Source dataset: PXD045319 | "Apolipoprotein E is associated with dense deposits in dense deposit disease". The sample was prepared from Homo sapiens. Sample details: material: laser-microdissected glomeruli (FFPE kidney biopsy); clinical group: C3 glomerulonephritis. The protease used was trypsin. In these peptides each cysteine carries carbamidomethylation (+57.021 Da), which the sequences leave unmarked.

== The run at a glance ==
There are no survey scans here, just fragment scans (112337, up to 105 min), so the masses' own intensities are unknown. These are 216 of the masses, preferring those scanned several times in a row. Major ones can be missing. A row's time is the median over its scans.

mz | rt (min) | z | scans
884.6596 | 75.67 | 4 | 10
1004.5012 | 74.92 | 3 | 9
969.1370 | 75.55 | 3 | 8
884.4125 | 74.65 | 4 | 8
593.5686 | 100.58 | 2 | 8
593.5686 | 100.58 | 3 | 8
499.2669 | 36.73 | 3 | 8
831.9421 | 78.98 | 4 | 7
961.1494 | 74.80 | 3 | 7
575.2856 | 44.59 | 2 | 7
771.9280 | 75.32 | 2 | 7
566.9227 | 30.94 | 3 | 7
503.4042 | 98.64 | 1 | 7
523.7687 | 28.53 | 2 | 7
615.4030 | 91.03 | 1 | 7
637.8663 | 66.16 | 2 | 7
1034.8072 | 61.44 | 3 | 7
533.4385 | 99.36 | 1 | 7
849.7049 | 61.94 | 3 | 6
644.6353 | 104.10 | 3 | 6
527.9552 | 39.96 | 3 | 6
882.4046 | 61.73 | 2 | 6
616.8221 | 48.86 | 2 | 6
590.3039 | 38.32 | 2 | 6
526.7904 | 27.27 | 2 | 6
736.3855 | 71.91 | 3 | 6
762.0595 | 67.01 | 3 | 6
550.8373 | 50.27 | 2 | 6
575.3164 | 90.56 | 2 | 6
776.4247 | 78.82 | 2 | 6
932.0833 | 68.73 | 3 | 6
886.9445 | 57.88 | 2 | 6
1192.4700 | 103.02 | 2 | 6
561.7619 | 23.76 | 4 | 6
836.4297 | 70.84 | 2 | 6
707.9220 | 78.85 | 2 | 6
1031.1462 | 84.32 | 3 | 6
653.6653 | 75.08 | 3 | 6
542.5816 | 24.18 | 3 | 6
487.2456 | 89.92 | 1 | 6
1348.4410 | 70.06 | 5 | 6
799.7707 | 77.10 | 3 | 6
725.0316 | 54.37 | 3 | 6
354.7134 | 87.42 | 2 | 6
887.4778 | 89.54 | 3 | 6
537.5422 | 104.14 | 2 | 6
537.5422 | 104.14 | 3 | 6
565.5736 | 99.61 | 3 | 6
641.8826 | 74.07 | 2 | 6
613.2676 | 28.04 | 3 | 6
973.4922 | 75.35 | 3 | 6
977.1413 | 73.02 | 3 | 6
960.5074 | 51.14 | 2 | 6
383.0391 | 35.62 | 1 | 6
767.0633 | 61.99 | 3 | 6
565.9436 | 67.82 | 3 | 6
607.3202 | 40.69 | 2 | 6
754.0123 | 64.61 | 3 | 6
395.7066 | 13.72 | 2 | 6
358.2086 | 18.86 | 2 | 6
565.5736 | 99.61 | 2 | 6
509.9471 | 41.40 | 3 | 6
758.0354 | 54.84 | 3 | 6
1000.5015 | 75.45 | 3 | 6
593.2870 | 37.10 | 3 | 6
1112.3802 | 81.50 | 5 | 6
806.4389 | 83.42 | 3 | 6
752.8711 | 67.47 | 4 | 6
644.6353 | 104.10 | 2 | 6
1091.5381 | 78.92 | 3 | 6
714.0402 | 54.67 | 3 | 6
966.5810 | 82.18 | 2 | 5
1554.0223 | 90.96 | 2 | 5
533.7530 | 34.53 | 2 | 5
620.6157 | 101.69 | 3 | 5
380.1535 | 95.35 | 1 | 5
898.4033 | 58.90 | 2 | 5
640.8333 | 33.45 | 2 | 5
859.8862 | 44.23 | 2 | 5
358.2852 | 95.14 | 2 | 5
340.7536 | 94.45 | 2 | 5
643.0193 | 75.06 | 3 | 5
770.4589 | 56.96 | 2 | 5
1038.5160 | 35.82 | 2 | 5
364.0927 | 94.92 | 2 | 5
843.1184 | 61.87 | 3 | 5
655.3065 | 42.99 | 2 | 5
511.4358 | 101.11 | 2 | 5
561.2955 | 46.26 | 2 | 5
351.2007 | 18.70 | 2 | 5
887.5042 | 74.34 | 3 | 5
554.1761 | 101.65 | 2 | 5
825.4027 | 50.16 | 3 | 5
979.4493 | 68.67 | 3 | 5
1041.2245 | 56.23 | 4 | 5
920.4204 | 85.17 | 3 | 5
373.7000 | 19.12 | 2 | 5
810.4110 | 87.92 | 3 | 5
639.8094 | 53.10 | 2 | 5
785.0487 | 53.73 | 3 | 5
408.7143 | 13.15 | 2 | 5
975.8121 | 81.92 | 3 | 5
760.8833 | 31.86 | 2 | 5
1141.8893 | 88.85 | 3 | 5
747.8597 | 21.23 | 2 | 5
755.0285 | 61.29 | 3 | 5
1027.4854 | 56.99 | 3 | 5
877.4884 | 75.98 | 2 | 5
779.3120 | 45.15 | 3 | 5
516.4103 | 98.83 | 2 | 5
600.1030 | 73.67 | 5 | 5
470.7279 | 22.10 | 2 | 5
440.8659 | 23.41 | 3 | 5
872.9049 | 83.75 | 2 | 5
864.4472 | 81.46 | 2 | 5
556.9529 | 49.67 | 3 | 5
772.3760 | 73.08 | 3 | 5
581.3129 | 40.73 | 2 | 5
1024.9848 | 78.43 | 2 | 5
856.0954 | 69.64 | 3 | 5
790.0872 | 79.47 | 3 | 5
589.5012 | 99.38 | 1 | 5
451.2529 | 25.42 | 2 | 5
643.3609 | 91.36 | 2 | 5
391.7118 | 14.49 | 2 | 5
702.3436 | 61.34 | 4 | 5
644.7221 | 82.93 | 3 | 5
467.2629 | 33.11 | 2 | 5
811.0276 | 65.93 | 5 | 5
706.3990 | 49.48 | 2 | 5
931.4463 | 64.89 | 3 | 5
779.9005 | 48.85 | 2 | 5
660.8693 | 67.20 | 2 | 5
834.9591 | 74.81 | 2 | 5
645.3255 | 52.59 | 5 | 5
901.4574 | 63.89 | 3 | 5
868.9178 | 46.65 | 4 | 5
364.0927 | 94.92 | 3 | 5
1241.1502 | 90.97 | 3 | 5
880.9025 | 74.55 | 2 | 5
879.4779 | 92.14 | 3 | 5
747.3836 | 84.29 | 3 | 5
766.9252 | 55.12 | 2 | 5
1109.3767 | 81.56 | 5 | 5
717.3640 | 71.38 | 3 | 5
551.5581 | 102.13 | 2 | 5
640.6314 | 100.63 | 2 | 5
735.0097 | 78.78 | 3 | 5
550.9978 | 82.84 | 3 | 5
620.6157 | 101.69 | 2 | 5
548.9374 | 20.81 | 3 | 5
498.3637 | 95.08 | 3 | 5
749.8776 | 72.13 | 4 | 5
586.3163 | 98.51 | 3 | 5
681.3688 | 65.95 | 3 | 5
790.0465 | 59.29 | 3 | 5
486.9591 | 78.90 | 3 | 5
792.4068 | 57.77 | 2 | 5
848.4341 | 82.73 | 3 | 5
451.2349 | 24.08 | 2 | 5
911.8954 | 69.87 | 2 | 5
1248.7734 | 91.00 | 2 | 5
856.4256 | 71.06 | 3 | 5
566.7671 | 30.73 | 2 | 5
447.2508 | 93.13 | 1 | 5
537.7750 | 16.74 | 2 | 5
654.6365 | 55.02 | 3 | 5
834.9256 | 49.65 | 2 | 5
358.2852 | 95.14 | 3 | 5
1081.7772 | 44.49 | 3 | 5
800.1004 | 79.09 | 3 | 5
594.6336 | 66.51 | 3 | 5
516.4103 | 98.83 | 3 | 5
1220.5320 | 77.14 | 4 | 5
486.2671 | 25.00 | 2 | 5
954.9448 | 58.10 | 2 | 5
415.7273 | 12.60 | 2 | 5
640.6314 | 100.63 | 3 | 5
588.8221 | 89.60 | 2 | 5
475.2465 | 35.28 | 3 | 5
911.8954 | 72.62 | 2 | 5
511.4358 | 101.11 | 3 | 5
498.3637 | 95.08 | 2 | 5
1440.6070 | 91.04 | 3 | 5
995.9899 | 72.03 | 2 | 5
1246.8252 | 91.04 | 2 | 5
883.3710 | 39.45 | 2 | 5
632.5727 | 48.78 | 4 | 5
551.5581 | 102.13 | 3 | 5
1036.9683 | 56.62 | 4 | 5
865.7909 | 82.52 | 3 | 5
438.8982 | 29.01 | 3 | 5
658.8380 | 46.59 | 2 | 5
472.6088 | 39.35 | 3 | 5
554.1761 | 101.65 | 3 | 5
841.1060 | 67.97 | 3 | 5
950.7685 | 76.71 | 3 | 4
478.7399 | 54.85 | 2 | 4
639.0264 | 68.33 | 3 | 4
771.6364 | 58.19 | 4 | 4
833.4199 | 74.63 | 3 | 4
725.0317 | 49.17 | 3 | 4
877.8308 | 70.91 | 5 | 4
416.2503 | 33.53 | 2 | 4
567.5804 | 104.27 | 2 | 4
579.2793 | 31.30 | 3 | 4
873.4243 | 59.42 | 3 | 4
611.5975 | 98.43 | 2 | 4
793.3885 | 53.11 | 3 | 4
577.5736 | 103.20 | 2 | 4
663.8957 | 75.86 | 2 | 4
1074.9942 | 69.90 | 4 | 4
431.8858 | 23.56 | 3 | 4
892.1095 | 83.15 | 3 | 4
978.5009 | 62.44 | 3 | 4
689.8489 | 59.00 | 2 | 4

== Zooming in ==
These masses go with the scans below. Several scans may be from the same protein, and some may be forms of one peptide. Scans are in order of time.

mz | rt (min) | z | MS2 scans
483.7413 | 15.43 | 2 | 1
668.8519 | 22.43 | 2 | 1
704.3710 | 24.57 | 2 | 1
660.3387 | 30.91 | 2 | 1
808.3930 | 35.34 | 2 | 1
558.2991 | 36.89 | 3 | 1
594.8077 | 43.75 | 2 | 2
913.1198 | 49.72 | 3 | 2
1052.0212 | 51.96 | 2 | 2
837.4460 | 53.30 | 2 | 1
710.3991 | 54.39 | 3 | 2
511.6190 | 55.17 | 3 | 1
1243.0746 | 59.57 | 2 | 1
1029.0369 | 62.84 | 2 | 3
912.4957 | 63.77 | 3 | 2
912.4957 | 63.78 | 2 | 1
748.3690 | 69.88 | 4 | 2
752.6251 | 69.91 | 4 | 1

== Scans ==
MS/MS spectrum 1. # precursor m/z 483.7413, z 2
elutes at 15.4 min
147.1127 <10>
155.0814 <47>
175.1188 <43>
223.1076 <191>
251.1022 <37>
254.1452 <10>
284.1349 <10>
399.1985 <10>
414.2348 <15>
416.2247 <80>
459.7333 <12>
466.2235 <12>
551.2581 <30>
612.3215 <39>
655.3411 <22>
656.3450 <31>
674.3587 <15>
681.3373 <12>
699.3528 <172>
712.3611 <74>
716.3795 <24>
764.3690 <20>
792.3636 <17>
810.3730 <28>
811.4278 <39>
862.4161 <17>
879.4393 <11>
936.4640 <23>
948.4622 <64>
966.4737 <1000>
Possible sequences:
  SYSGRPGSR (99%)
What each peak is:
175.1188  y1
223.1076  a2
251.1022  b2
399.1985  y4-NH3
416.2247  y4
551.2581  b5
612.3215  y6-NH3
699.3528  y7-NH3
716.3795  y7
764.3690  a8
792.3636  b8
862.4161  y8-NH3
879.4393  y8
966.4737  precursor

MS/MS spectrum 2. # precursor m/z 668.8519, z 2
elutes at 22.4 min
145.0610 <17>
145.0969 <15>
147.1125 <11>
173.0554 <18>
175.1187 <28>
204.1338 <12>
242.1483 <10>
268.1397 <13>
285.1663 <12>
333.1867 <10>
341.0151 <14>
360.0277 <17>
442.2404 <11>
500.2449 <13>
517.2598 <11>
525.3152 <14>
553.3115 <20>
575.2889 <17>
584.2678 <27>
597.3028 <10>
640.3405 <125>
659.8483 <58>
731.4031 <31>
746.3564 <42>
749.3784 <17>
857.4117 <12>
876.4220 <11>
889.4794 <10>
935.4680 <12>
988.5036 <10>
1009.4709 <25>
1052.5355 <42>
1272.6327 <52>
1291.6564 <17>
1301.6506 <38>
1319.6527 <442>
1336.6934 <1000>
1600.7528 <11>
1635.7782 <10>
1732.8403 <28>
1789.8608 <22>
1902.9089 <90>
Possible sequences:
  QRYSAPATLSSR (90%)
What each peak is:
175.1187  y1
268.1397  b2-NH3
285.1663  b2
659.8483  precursor-H2O 2+
731.4031  y7
889.4794  y9
1052.5355  y10
1336.6934  precursor

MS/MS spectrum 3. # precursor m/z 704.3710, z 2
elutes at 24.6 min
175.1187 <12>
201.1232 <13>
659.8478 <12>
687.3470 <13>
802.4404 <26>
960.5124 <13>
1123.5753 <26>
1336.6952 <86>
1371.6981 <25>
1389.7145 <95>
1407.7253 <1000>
Relative to scan 2, this peptide measures about 71.04 Da heavier. Moved by the same mass: scan 2's y7 to 802.4404 (y8 here), y9 to 960.5124 (y10 here), y10 to 1123.5753 (y11 here).
Possible sequences:
  QRYSAPATLSSRA (90%)
What each peak is:
659.8478  b12 2+
802.4404  y8
960.5124  y10
1123.5753  y11
1407.7253  precursor

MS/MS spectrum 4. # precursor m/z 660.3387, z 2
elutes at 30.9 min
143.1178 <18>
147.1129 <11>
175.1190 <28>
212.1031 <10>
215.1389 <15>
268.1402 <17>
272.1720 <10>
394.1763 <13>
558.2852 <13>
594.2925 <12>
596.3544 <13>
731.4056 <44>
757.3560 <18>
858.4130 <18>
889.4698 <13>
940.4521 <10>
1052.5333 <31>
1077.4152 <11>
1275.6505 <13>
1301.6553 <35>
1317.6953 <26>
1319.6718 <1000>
Relative to scan 2, this peptide measures about 17.03 Da lighter. Shared peaks include that scan's y1, y7, y9 and y10. Shifted by that mass: that scan's b2 to 268.1402.
Possible sequences:
  [-17.0265]-QRYSAPATLSSR (90%)
What each peak is:
175.1190  y1
268.1402  b2
731.4056  y7
757.3560  b7
858.4130  b8
889.4698  y9
1052.5333  y10
1319.6718  precursor

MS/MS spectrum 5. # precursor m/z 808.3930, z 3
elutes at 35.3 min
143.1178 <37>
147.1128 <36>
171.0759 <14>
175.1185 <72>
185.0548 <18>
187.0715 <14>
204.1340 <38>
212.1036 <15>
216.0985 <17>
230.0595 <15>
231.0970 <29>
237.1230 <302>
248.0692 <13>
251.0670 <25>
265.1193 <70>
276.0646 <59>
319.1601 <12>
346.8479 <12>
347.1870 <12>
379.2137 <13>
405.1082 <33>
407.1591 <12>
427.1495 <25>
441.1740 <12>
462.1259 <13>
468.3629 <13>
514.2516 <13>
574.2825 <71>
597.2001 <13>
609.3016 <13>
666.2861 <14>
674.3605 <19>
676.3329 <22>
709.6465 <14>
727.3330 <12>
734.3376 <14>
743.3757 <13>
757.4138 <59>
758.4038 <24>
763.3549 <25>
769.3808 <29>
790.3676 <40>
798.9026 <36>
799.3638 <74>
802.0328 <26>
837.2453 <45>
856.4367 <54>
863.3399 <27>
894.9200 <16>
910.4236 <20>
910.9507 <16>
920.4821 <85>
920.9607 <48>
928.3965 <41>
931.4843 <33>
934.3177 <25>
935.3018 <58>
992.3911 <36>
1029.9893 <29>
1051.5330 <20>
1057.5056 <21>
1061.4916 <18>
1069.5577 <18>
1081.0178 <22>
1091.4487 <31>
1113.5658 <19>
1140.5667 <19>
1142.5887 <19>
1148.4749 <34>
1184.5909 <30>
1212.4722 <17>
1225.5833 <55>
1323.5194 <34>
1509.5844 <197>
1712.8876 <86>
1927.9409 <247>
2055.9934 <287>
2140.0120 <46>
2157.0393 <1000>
Possible sequences:
  TYTESQSSLRSSYSSPTSLSPR at M+2 (50%)
What each peak is:
175.1185  y1
216.0985  internal SQ
231.0970  internal TE
237.1230  a2
265.1193  b2
379.2137  y7 2+
757.4138  y7
856.4367  y16 2+
931.4843  y9
2055.9934  y19
2140.0120  y20-NH3
2157.0393  y20

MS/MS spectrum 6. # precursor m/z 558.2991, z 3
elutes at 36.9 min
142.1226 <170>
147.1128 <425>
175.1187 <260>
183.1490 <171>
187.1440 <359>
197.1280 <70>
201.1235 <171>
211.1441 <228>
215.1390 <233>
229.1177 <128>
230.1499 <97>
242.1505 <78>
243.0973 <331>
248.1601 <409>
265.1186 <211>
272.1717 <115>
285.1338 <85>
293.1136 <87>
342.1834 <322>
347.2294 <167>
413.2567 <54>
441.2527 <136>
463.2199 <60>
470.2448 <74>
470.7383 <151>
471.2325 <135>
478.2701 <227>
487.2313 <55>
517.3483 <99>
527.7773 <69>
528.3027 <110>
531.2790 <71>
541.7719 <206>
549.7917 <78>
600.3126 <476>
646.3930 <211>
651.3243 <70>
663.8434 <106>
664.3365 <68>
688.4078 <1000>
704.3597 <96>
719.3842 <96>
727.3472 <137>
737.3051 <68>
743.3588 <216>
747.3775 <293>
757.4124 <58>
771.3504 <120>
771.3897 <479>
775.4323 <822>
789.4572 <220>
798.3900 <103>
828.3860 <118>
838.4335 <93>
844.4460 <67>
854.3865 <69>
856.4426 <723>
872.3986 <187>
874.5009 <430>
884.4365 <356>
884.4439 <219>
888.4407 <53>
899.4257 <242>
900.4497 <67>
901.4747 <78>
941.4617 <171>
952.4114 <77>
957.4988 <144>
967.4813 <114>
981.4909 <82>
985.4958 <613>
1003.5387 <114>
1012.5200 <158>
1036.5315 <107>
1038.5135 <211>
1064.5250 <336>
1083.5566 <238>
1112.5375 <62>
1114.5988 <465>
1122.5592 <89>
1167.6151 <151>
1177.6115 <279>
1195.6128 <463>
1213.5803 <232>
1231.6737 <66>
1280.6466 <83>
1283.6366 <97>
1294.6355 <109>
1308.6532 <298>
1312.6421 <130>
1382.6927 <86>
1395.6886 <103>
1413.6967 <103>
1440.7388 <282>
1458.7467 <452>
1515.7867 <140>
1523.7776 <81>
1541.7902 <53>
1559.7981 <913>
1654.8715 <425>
Possible sequences:
  ITGGRDFHTPIMVTK (99%)
What each peak is:
147.1128  y1
183.1490  internal PI-CO
187.1440  a2
197.1280  b2-H2O
201.1235  internal VT
211.1441  internal PI
215.1390  b2
230.1499  y2-H2O
248.1601  y2
285.1338  internal FH
342.1834  internal PIM
347.2294  y3
441.2527  internal PIMV
478.2701  y4
541.7719  b10 2+
600.3126  b6
688.4078  y6
704.3597  b13-H2O 2+
719.3842  a7
747.3775  b7
771.3897  y14-H2O 2+
789.4572  y7
856.4426  a8
884.4365  b8
967.4813  b9-H2O
985.4958  b9
1064.5250  b10-H2O
1177.6115  b11-H2O
1195.6128  b11
1308.6532  b12-H2O
1440.7388  y13-H2O
1458.7467  y13
1541.7902  y14-H2O
1559.7981  y14

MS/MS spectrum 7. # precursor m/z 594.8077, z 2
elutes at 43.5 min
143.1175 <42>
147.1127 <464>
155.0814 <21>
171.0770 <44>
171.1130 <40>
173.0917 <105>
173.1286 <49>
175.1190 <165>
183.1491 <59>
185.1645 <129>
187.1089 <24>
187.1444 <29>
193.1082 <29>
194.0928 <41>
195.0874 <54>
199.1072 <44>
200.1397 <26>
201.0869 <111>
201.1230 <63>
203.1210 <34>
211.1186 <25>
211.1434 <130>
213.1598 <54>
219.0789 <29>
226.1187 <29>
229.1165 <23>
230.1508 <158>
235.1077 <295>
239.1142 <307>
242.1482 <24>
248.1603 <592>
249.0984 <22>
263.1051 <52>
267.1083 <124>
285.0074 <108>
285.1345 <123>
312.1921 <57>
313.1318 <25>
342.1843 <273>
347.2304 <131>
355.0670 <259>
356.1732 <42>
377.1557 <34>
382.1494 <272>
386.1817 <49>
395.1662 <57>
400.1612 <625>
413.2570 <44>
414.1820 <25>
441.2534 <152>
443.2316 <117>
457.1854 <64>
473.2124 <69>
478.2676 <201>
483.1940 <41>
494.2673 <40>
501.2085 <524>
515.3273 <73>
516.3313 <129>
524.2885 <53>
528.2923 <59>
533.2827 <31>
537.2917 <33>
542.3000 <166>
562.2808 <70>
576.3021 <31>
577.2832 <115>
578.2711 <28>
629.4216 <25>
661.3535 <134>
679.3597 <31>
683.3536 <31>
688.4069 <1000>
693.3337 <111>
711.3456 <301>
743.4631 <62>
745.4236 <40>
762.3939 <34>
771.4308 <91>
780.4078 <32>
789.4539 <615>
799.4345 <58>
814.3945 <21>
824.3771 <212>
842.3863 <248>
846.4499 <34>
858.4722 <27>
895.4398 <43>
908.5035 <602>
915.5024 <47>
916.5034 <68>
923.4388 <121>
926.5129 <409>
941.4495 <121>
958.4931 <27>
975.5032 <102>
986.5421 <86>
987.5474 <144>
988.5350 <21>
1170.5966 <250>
Compared with scan 6, this peptide measures about 484.27 Da lighter. The peaks in common include scan 6's y1, y2, y3, y4, y6 and y7. Shifted by that mass: scan 6's b7 to 263.1051 (b2 here), b8 to 400.1612 (b3 here), b9 to 501.2085 (b4 here), b11 to 711.3456 (b6 here).
Possible sequences:
  DFHTPIMVTK (99%)
What each peak is:
147.1127  y1
171.1130  internal TP-CO
173.1286  internal VT-CO
183.1491  internal PI-CO
199.1072  internal TP
201.1230  internal VT
211.1186  internal HT-CO
211.1434  internal PI
230.1508  y2-H2O
235.1077  a2
239.1142  internal HT
248.1603  y2
263.1051  b2
285.1345  internal FH
312.1921  internal TPI
342.1843  internal PIM
347.2304  y3
356.1732  b6 2+
382.1494  b3-H2O
386.1817  internal FHT
400.1612  b3
441.2534  internal PIMV
443.2316  internal TPIM
473.2124  a4
478.2676  y4
483.1940  b4-H2O
501.2085  b4
528.2923  y9-H2O 2+
537.2917  y9 2+
542.3000  internal PIMVT
683.3536  a6
688.4069  y6
693.3337  b6-H2O
711.3456  b6
789.4539  y7
814.3945  a7
824.3771  b7-H2O
842.3863  b7
908.5035  y8-H2O
923.4388  b8-H2O
926.5129  y8
941.4495  b8

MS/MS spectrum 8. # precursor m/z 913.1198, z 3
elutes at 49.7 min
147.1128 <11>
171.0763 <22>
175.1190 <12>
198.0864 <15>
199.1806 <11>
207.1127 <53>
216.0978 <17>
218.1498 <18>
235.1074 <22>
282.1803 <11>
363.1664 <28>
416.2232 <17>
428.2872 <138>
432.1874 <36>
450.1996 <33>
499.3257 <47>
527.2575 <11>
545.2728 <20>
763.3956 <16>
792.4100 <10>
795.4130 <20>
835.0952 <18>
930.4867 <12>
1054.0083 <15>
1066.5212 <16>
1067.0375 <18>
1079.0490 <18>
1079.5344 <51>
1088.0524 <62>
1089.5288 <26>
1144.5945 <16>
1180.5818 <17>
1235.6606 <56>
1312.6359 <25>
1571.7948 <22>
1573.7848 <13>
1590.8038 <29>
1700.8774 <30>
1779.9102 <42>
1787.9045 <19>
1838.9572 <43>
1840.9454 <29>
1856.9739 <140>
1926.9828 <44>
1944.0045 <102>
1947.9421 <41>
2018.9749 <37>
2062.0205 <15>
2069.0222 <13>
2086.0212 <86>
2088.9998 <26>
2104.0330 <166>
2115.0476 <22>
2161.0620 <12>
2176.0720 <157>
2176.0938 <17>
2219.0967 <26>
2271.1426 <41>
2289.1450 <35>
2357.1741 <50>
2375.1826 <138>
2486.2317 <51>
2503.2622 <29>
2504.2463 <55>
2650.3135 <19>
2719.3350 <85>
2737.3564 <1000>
Against scan 1, this peptide measures about 1770.87 Da heavier. Shared peaks include scan 1's y1 and y4. Moved by the same mass: scan 1's y8 to 2650.3135 (y25 here).
Possible sequences:
  SFQSLACSPGLPAADRLSYSGRPGSR (90%)
What each peak is:
175.1190  y1
207.1127  a2
235.1074  b2
282.1803  internal LPA
363.1664  b3
416.2232  y4
432.1874  b4-H2O
450.1996  b4
545.2728  b5-H2O
795.4130  y15 2+
1079.5344  y21-NH3 2+
1235.6606  y11
1571.7948  y15-H2O
1838.9572  y18-H2O
1856.9739  y18
1926.9828  y19-NH3
1944.0045  y19
2086.0212  y20-H2O
2104.0330  y20
2271.1426  y22-NH3
2357.1741  y23-H2O
2375.1826  y23
2486.2317  y24-NH3
2503.2622  y24
2504.2463  y24 13C
2650.3135  y25
2737.3564  precursor

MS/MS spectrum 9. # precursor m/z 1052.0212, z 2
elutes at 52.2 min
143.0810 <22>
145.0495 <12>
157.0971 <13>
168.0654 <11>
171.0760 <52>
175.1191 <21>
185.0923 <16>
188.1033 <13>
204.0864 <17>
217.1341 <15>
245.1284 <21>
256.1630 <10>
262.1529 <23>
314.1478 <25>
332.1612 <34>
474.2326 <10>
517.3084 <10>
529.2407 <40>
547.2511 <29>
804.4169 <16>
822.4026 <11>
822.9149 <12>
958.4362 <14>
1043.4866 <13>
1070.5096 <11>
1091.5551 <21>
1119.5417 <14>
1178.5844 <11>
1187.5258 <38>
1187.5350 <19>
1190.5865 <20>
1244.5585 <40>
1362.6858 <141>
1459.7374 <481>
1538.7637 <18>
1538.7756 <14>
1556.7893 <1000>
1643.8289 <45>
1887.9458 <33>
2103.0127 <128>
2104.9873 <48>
Possible sequences:
  AGSPFSPPPSSSSLTGEAAISR (99%)
What each peak is:
143.0810  internal AA
157.0971  internal SP-CO
175.1191  y1
185.0923  internal SP
188.1033  a3
245.1284  y2-NH3
256.1630  internal AAI
262.1529  y2
314.1478  internal SPF-H2O
332.1612  internal SPF
517.3084  y5
529.2407  b6-H2O
547.2511  b6
804.4169  y8
1091.5551  y11
1362.6858  y14
1459.7374  y15
1538.7756  y16-H2O
1556.7893  y16
1643.8289  y17
1887.9458  y19

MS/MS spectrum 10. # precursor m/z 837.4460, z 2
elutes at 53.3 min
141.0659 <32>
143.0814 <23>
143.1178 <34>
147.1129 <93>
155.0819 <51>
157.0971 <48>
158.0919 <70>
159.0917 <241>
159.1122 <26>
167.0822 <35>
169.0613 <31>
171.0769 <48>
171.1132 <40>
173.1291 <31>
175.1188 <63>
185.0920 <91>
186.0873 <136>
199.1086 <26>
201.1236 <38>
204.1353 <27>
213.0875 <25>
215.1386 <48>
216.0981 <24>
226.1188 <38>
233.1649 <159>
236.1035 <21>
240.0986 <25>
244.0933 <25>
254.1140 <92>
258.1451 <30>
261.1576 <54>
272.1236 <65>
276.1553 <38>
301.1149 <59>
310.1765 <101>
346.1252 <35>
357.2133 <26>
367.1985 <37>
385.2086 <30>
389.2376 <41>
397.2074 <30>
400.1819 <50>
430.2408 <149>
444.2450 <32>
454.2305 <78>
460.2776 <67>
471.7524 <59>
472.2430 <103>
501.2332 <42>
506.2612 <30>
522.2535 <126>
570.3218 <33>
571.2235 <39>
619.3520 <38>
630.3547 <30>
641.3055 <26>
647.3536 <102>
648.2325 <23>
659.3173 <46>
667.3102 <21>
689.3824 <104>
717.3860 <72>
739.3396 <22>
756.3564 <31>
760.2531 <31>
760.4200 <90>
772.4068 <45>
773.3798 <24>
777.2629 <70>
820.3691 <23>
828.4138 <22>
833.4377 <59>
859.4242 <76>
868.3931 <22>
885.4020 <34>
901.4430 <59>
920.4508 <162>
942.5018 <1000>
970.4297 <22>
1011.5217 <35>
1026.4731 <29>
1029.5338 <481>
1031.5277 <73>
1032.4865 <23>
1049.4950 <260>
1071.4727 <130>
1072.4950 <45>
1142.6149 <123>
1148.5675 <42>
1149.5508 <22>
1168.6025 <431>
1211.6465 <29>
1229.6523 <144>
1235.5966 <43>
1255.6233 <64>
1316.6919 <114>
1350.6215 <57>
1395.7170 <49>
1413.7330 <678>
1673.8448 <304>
Possible sequences:
  FLPSSLSPQSSLPASR (99%)
What each peak is:
158.0919  y1-NH3
175.1188  y1
233.1649  a2
254.1140  internal PSS-H2O
261.1576  b2
272.1236  internal PSS
385.2086  internal LPSS
400.1819  internal SPQS
430.2408  y4
471.7524  y9 2+
472.2430  internal PSSLS
506.2612  y10-H2O 2+
630.3547  y6
717.3860  y7
828.4138  y8-NH3
942.5018  y9
1011.5217  y10-H2O
1029.5338  y10
1142.6149  y11
1211.6465  y12-H2O
1229.6523  y12
1316.6919  y13
1395.7170  b14-NH3
1413.7330  y14

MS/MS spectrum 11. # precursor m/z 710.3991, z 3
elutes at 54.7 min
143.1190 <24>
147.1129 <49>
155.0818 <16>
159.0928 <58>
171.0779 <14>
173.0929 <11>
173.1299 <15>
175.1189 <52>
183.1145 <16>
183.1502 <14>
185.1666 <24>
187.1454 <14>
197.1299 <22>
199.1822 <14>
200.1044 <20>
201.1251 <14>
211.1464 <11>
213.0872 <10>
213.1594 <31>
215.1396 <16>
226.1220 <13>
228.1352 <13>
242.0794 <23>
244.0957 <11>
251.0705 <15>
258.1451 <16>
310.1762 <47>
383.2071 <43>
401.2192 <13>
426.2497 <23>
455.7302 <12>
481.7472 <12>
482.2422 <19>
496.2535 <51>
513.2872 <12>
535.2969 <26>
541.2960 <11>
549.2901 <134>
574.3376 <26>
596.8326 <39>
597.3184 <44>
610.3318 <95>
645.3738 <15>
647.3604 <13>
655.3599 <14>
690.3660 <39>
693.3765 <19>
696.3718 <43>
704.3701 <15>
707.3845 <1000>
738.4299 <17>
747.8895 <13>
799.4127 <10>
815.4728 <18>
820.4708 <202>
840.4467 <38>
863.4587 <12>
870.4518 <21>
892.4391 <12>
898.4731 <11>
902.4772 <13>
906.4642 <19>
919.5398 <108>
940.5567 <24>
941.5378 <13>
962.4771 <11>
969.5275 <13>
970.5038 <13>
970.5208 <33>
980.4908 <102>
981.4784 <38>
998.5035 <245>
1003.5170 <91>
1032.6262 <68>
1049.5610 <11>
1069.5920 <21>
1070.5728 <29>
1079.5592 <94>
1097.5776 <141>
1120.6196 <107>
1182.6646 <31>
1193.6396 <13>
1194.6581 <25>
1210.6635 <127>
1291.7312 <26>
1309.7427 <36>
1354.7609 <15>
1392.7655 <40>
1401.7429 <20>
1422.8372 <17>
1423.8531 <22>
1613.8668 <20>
Possible sequences:
  QAGLGRAGD[+14.0157]SAVLVLPPSPGPR (55%)
  QAGLGR[+14.0157]AGDSAVLVLPPSPGPR (30%)
Same sequence; the site is what is uncertain.
What each peak is (top candidate):
155.0818  internal PG
175.1189  y1
183.1502  internal LP-CO
185.1666  internal VL-CO
200.1044  b2
211.1464  internal LP
213.1594  internal VL
228.1352  internal GLG
258.1451  internal SAV
426.2497  y4
455.7302  b10-NH3 2+
496.2535  y5-NH3
513.2872  y5
549.2901  b12 2+
596.8326  b13-H2O 2+
597.3184  b13-NH3 2+
610.3318  y6
645.3738  y13 2+
655.3599  b14 2+
690.3660  y7-NH3
693.3765  b8-H2O
707.3845  y7
820.4708  y8
840.4467  b9
919.5398  y9
969.5275  b21-NH3 2+
970.5038  a11
980.4908  b11-H2O
981.4784  b11-NH3
998.5035  b11
1032.6262  y10
1079.5592  b12-H2O
1097.5776  b12
1182.6646  a13
1193.6396  b13-NH3
1210.6635  b13
1291.7312  b14-H2O
1309.7427  b14

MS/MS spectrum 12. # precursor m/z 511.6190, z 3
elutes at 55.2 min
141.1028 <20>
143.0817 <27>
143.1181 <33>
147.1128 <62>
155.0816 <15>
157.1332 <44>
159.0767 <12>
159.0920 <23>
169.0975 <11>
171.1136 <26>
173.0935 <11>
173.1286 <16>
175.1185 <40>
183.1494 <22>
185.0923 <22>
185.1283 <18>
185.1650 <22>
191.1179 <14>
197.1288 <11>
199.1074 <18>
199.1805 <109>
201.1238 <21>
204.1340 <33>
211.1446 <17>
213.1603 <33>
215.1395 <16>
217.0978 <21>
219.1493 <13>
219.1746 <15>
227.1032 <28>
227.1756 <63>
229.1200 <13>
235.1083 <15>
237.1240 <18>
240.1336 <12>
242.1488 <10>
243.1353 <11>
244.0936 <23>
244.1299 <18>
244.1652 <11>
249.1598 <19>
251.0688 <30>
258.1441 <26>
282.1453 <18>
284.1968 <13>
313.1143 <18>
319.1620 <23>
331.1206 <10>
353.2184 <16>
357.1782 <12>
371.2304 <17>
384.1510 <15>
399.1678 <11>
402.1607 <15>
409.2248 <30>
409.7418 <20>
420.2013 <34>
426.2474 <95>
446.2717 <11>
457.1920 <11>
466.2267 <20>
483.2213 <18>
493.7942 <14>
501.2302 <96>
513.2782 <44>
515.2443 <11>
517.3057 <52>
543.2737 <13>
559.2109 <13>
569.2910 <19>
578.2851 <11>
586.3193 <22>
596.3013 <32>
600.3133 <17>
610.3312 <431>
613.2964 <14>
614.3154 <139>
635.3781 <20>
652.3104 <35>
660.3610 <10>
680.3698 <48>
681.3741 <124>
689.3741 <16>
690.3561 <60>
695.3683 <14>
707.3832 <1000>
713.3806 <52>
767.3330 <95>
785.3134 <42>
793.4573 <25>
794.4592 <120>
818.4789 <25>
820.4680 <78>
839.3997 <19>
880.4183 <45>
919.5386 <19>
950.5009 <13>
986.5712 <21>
Possible sequences:
  AGDSAVLVLPPSPGPR (99%)
What each peak is:
143.1181  internal AV-CO
155.0816  internal PG
159.0767  internal SA
171.1136  internal AV
175.1185  y1
183.1494  internal LP-CO
185.0923  internal PS
185.1650  internal VL-CO
211.1446  internal LP
213.1603  internal VL
240.1336  internal SAV-H2O
244.0936  b3
258.1441  internal SAV
282.1453  internal PPS
284.1968  internal AVL
313.1143  b4-H2O
331.1206  b4
371.2304  internal SAVL
384.1510  b5-H2O
402.1607  b5
409.2248  y4-NH3
426.2474  y4
483.2213  b6-H2O
501.2302  b6
513.2782  y5
586.3193  a7
596.3013  b7-H2O
610.3312  y6
614.3154  b7
689.3741  y7-H2O
690.3561  y7-NH3
695.3683  b8-H2O
707.3832  y7
713.3806  b8
820.4680  y8
919.5386  y9

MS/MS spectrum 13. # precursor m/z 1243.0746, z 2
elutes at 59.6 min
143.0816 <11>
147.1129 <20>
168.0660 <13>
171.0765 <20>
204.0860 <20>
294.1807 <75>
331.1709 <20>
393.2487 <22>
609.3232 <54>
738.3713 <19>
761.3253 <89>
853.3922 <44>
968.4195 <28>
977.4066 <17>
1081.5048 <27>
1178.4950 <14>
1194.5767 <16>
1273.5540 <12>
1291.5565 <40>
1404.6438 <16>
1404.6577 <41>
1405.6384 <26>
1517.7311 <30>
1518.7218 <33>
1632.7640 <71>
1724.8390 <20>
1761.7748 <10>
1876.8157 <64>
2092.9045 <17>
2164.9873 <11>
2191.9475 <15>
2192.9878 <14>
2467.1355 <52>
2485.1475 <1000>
Possible sequences:
  SSRPSMDSEGGSLLLDEDSEVFK (99%)
What each peak is:
147.1129  y1
294.1807  y2
331.1709  b3
393.2487  y3
609.3232  y5
761.3253  b7
853.3922  y7
968.4195  y8
977.4066  b9
1081.5048  y9
1194.5767  y10
1273.5540  b13-H2O
1291.5565  b13
1404.6438  b14
1405.6384  b14 13C
1517.7311  b15
1518.7218  b15 13C
1632.7640  b16
1724.8390  y16
1761.7748  b17
1876.8157  b18
2092.9045  b20
2191.9475  b21
2485.1475  precursor

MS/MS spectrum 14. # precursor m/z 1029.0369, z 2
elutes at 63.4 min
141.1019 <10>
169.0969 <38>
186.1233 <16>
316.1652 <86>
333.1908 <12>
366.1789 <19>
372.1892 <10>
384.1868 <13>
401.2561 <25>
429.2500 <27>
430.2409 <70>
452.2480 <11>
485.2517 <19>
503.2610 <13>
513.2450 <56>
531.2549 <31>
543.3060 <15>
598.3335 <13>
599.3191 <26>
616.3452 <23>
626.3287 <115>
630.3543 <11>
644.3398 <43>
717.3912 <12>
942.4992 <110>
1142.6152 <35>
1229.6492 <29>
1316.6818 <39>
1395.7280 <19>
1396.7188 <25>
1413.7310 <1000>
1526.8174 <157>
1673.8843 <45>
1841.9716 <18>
Against scan 10, this peptide measures about 383.18 Da heavier. Recurring here: that scan's y4, y6, y7, y9, y11, y12, y13 and y14. Shifted by that mass: that scan's b2 to 644.3398 (b7 here).
Possible sequences:
  GGTPAFLPSSLSPQSSLPASR (99%)
What each peak is:
141.1019  internal PA-CO
169.0969  internal PA
316.1652  y3-NH3
333.1908  y3
366.1789  b5-H2O
384.1868  b5
429.2500  internal PAFL
430.2409  y4
503.2610  a6
513.2450  b6-H2O
531.2549  b6
616.3452  a7
626.3287  b7-H2O
630.3543  y6
644.3398  b7
717.3912  y7
942.4992  y9
1142.6152  y11
1229.6492  y12
1316.6818  y13
1395.7280  y14-H2O
1413.7310  y14
1526.8174  y15
1673.8843  y16
1841.9716  y18

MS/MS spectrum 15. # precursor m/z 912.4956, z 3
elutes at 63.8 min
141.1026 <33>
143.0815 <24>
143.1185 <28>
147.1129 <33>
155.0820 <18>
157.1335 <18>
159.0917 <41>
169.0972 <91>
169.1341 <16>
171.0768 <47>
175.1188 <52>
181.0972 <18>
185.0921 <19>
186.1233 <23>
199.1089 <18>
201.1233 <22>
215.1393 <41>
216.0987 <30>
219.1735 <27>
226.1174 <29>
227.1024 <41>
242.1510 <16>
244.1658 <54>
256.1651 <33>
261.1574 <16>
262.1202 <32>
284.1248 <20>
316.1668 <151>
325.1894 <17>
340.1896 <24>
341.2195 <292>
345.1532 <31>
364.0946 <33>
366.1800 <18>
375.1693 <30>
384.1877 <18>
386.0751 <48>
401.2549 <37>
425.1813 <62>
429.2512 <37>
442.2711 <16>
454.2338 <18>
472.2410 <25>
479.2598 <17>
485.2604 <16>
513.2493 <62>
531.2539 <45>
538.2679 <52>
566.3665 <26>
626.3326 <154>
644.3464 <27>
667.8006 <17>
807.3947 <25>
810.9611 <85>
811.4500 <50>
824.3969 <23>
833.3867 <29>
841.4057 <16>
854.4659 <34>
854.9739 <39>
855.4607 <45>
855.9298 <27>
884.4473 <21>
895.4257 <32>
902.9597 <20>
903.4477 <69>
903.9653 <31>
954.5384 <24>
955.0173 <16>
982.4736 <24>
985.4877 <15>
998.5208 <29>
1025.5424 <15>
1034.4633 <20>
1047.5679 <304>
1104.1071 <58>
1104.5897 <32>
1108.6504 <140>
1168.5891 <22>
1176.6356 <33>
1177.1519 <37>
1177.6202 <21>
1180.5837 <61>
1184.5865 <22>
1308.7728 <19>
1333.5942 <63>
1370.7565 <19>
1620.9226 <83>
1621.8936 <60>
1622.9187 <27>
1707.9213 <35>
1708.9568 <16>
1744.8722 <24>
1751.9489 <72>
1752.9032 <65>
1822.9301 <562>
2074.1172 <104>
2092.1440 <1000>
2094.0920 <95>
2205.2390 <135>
Against scan 14, the neutral mass is about 678.41 Da heavier. Shared peaks include that scan's b5, b6 and b7. Shifted by that mass: scan 14's y4 to 1108.6504 (y11 here), y6 to 1308.7728 (y13 here), y9 to 1620.9226 (y16 here), y14 to 2092.1440 (y21 here), y15 to 2205.2390 (y22 here).
Possible sequences:
  GGTPAFLPSSLSPQSSLPASRALATPPK (90%)
What each peak is:
141.1026  internal PA-CO
147.1129  y1
169.0972  internal PA
181.0972  internal TP-H2O
185.0921  internal PS
199.1089  internal TP
201.1233  internal SL
216.0987  b3
226.1174  internal PQ
244.1658  y2
256.1651  internal ALA
316.1668  internal PAF
341.2195  y3
366.1800  b5-H2O
384.1877  b5
429.2512  internal PAFL
442.2711  y4
472.2410  internal PSSLS
513.2493  b6-H2O
531.2539  b6
626.3326  b7-H2O
644.3464  b7
810.9611  y16 2+
854.4659  y17 2+
854.9739  y17 2+ 13C
954.5384  y19 2+
1108.6504  y11
1176.6356  y23 2+
1308.7728  y13
1620.9226  y16
1707.9213  y17
2074.1172  y21-H2O
2092.1440  y21
2205.2390  y22

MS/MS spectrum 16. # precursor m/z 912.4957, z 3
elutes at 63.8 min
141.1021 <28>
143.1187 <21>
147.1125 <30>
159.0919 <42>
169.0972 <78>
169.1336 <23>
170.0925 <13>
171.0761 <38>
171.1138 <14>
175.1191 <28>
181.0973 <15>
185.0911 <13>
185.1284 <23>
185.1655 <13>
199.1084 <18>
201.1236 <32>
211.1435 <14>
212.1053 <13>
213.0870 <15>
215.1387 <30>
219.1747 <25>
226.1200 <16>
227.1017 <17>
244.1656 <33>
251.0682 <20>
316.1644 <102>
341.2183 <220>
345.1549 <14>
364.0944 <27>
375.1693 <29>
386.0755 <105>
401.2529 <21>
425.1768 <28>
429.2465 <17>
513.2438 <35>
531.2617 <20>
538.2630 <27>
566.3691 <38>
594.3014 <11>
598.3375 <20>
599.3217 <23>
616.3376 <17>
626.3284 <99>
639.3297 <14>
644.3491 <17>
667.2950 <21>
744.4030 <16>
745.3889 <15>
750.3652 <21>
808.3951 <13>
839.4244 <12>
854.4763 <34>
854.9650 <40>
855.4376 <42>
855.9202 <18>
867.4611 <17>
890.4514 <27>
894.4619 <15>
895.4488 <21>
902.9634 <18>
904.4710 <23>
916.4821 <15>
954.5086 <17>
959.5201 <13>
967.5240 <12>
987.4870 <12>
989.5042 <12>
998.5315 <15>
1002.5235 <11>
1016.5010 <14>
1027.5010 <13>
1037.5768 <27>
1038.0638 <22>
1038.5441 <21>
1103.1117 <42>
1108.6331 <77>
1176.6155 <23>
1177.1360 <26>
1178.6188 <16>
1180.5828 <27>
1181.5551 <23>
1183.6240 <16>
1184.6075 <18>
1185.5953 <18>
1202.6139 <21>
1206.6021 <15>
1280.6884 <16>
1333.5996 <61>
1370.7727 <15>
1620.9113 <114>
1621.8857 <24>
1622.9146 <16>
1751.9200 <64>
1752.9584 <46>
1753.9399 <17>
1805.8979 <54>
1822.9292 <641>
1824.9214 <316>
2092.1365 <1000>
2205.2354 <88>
Same precursor as scan 15 and at about the same time. The peaks in common include scan 15's y1, y2, y3, y11, y16, y17 2+, y21 and y22.
Possible sequences:
  GGTPAFLPSSLSPQSSLPASRALATPPK (90%)
What each peak is:
147.1125  y1
171.1138  y3 2+
244.1656  y2
316.1644  internal PAF
341.2183  y3
513.2438  b6-H2O
531.2617  b6
626.3284  b7-H2O
644.3491  b7
854.4763  y17 2+
1037.5768  y21-H2O 2+
1038.0638  y21-NH3 2+
1103.1117  y22 2+
1108.6331  y11
1620.9113  y16
2092.1365  y21
2205.2354  y22

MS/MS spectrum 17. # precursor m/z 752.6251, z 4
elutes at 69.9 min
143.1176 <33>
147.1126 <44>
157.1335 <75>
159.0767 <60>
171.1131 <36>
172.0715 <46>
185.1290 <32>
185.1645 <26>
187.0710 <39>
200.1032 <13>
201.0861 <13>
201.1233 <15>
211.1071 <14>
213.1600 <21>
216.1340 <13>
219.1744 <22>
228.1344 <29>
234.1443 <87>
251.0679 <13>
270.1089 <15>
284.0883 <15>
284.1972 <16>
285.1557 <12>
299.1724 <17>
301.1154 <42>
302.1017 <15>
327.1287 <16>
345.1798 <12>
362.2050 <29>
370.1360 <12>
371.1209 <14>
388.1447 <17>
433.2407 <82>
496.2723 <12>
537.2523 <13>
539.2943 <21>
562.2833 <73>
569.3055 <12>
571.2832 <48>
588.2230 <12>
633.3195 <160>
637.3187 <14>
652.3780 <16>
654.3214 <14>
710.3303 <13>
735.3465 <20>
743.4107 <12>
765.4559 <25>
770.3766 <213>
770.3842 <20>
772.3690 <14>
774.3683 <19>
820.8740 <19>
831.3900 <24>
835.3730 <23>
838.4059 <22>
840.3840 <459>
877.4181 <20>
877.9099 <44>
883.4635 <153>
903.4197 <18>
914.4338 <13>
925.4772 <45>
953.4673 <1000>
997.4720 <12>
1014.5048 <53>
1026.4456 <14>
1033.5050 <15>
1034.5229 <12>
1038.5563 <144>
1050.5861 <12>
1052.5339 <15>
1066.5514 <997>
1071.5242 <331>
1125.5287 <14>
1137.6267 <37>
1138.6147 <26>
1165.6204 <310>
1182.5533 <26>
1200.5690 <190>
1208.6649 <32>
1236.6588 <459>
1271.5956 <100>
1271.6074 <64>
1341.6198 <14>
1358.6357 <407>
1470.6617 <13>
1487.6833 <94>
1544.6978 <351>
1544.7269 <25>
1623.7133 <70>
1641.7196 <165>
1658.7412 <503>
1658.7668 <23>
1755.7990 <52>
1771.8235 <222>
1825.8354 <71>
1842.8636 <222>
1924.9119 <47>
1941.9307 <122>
Possible sequences:
  DADLRPGDIIVAINGESAEGMLHAEAQSK (99%)
What each peak is:
143.1176  internal VA-CO
147.1126  y1
157.1335  internal AI-CO
159.0767  a2
171.1131  internal VA
172.0715  internal NG
185.1290  internal AI
185.1645  internal IV-CO
187.0710  b2
200.1032  internal AQ
201.0861  internal AE
213.1600  internal IV
216.1340  y2-H2O
228.1344  internal IN
234.1443  y2
270.1089  internal PGD
284.0883  b3-H2O
284.1972  internal IVA
285.1557  internal ING
299.1724  internal AIN
301.1154  internal NGE
302.1017  b3
345.1798  y3-NH3
362.2050  y3
388.1447  internal NGES
433.2407  y4
496.2723  internal PGDII
562.2833  y5
571.2832  b5
633.3195  y6
770.3766  y7
820.8740  y16-H2O 2+
840.3840  b8
877.4181  y17-H2O 2+
877.9099  y17-NH3 2+
883.4635  y8
925.4772  a9
953.4673  b9
997.4720  y9-NH3
1014.5048  y9
1038.5563  a10
1066.5514  b10
1071.5242  y10
1137.6267  a11
1165.6204  b11
1182.5533  y11-H2O
1200.5690  y11
1208.6649  a12
1236.6588  b12
1271.6074  y12
1341.6198  y13-NH3
1358.6357  y13
1470.6617  y14-NH3
1487.6833  y14
1544.6978  y15
1641.7196  y16-NH3
1658.7412  y16
1771.8235  y17
1825.8354  y18-NH3
1842.8636  y18
1924.9119  y19-NH3
1941.9307  y19

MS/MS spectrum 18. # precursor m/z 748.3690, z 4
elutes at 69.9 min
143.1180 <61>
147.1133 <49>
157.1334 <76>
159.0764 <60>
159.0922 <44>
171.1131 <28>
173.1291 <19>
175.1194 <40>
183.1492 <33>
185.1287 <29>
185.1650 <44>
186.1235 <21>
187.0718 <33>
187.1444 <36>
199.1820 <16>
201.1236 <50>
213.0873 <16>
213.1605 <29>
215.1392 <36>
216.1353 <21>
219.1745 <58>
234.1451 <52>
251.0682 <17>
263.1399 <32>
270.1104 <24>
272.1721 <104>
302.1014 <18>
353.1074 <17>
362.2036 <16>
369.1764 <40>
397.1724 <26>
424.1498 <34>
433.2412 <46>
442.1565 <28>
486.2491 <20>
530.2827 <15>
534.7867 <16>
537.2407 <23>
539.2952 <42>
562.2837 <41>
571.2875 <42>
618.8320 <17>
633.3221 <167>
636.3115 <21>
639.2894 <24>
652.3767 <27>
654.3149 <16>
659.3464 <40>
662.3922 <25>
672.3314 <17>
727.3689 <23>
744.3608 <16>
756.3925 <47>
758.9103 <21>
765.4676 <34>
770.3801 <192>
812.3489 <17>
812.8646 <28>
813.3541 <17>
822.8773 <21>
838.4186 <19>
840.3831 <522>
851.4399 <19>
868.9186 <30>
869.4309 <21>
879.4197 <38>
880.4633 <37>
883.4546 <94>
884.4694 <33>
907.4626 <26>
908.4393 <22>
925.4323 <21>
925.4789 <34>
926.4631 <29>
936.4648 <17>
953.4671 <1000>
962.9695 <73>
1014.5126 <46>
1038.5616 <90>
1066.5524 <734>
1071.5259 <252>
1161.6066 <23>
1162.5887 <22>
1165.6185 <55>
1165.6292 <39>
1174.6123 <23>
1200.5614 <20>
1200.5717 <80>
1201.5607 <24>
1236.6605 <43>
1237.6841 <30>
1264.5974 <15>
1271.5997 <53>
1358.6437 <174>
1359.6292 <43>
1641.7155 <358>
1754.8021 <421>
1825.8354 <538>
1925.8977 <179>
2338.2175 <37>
Against scan 17, this peptide measures about 17.02 Da lighter. Recurring here: scan 17's y6, y7, y8, y9, y10, y11, y12 and y13. Shifted by that mass: that scan's y16 to 1641.7155, y17 to 1754.8021, y18 to 1825.8354.
Possible sequences:
  DADLRPGDIIVAIN[-17.0265]GESAEGMLHAEAQSK (70%)
What each peak is:
143.1180  internal VA-CO
147.1133  y1
157.1334  internal AI-CO
159.0764  a2
171.1131  internal VA
185.1287  internal AI
185.1650  internal IV-CO
187.0718  b2
213.1605  internal IV
216.1353  y2-H2O
234.1451  y2
270.1104  internal PGD
302.1014  b3
362.2036  y3
397.1724  b4-H2O
433.2412  y4
562.2837  y5
571.2875  b5
618.8320  b12 2+
633.3221  y6
636.3115  y12 2+
770.3801  y7
812.3489  y16-H2O 2+
840.3831  b8
883.4546  y8
925.4789  a9
953.4671  b9
962.9695  y19 2+
1014.5126  y9
1038.5616  a10
1066.5524  b10
1071.5259  y10
1165.6185  b11
1200.5717  y11
1236.6605  b12
1271.5997  y12
1358.6437  y13
1641.7155  y16
1754.8021  y17
1825.8354  y18

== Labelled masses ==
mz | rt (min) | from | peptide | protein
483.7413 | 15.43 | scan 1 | SYSGRPGSR | PDLIM2
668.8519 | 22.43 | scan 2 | QRYSAPATLSSR | PDLIM2
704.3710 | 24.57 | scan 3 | QRYSAPATLSSRA | PDLIM2
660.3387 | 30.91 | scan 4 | [-17.0265]-QRYSAPATLSSR | PDLIM2
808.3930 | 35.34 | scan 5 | TYTESQSSLRSSYSSPTSLSPR at M+2 (uncertain) | PDLIM2, if the peptide is right
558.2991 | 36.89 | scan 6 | ITGGRDFHTPIMVTK | PDLIM2
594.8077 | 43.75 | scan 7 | DFHTPIMVTK | PDLIM2
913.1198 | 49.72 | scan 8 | SFQSLACSPGLPAADRLSYSGRPGSR | PDLIM2
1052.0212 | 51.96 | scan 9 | AGSPFSPPPSSSSLTGEAAISR | PDLIM2
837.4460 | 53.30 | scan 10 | FLPSSLSPQSSLPASR | PDLIM2
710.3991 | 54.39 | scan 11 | QAGLGRAGD[+14.0157]SAVLVLPPSPGPR (site uncertain) | PDLIM2
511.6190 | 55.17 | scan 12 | AGDSAVLVLPPSPGPR | PDLIM2
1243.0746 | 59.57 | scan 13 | SSRPSMDSEGGSLLLDEDSEVFK | PDLIM2
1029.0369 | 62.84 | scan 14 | GGTPAFLPSSLSPQSSLPASR | PDLIM2
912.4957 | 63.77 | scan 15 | GGTPAFLPSSLSPQSSLPASRALATPPK | PDLIM2
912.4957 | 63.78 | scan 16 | GGTPAFLPSSLSPQSSLPASRALATPPK | PDLIM2
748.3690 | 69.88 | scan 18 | DADLRPGDIIVAIN[-17.0265]GESAEGMLHAEAQSK (uncertain) | PDLIM2, if the peptide is right
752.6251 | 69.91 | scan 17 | DADLRPGDIIVAINGESAEGMLHAEAQSK | PDLIM2

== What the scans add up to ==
- Scans 1, 2, 3, 4, 6, 7, 8, 9, 10, 11, 12, 13, 14, 15, 16 and 17: 14 peptides of PDZ and LIM domain protein 2 (PDLIM2, Q96JY6). These scans cover residues 17-31, 40-68, 132-224, 255-282 and 340-352 of its 352 residues. Scans 5 and 18 may belong here too.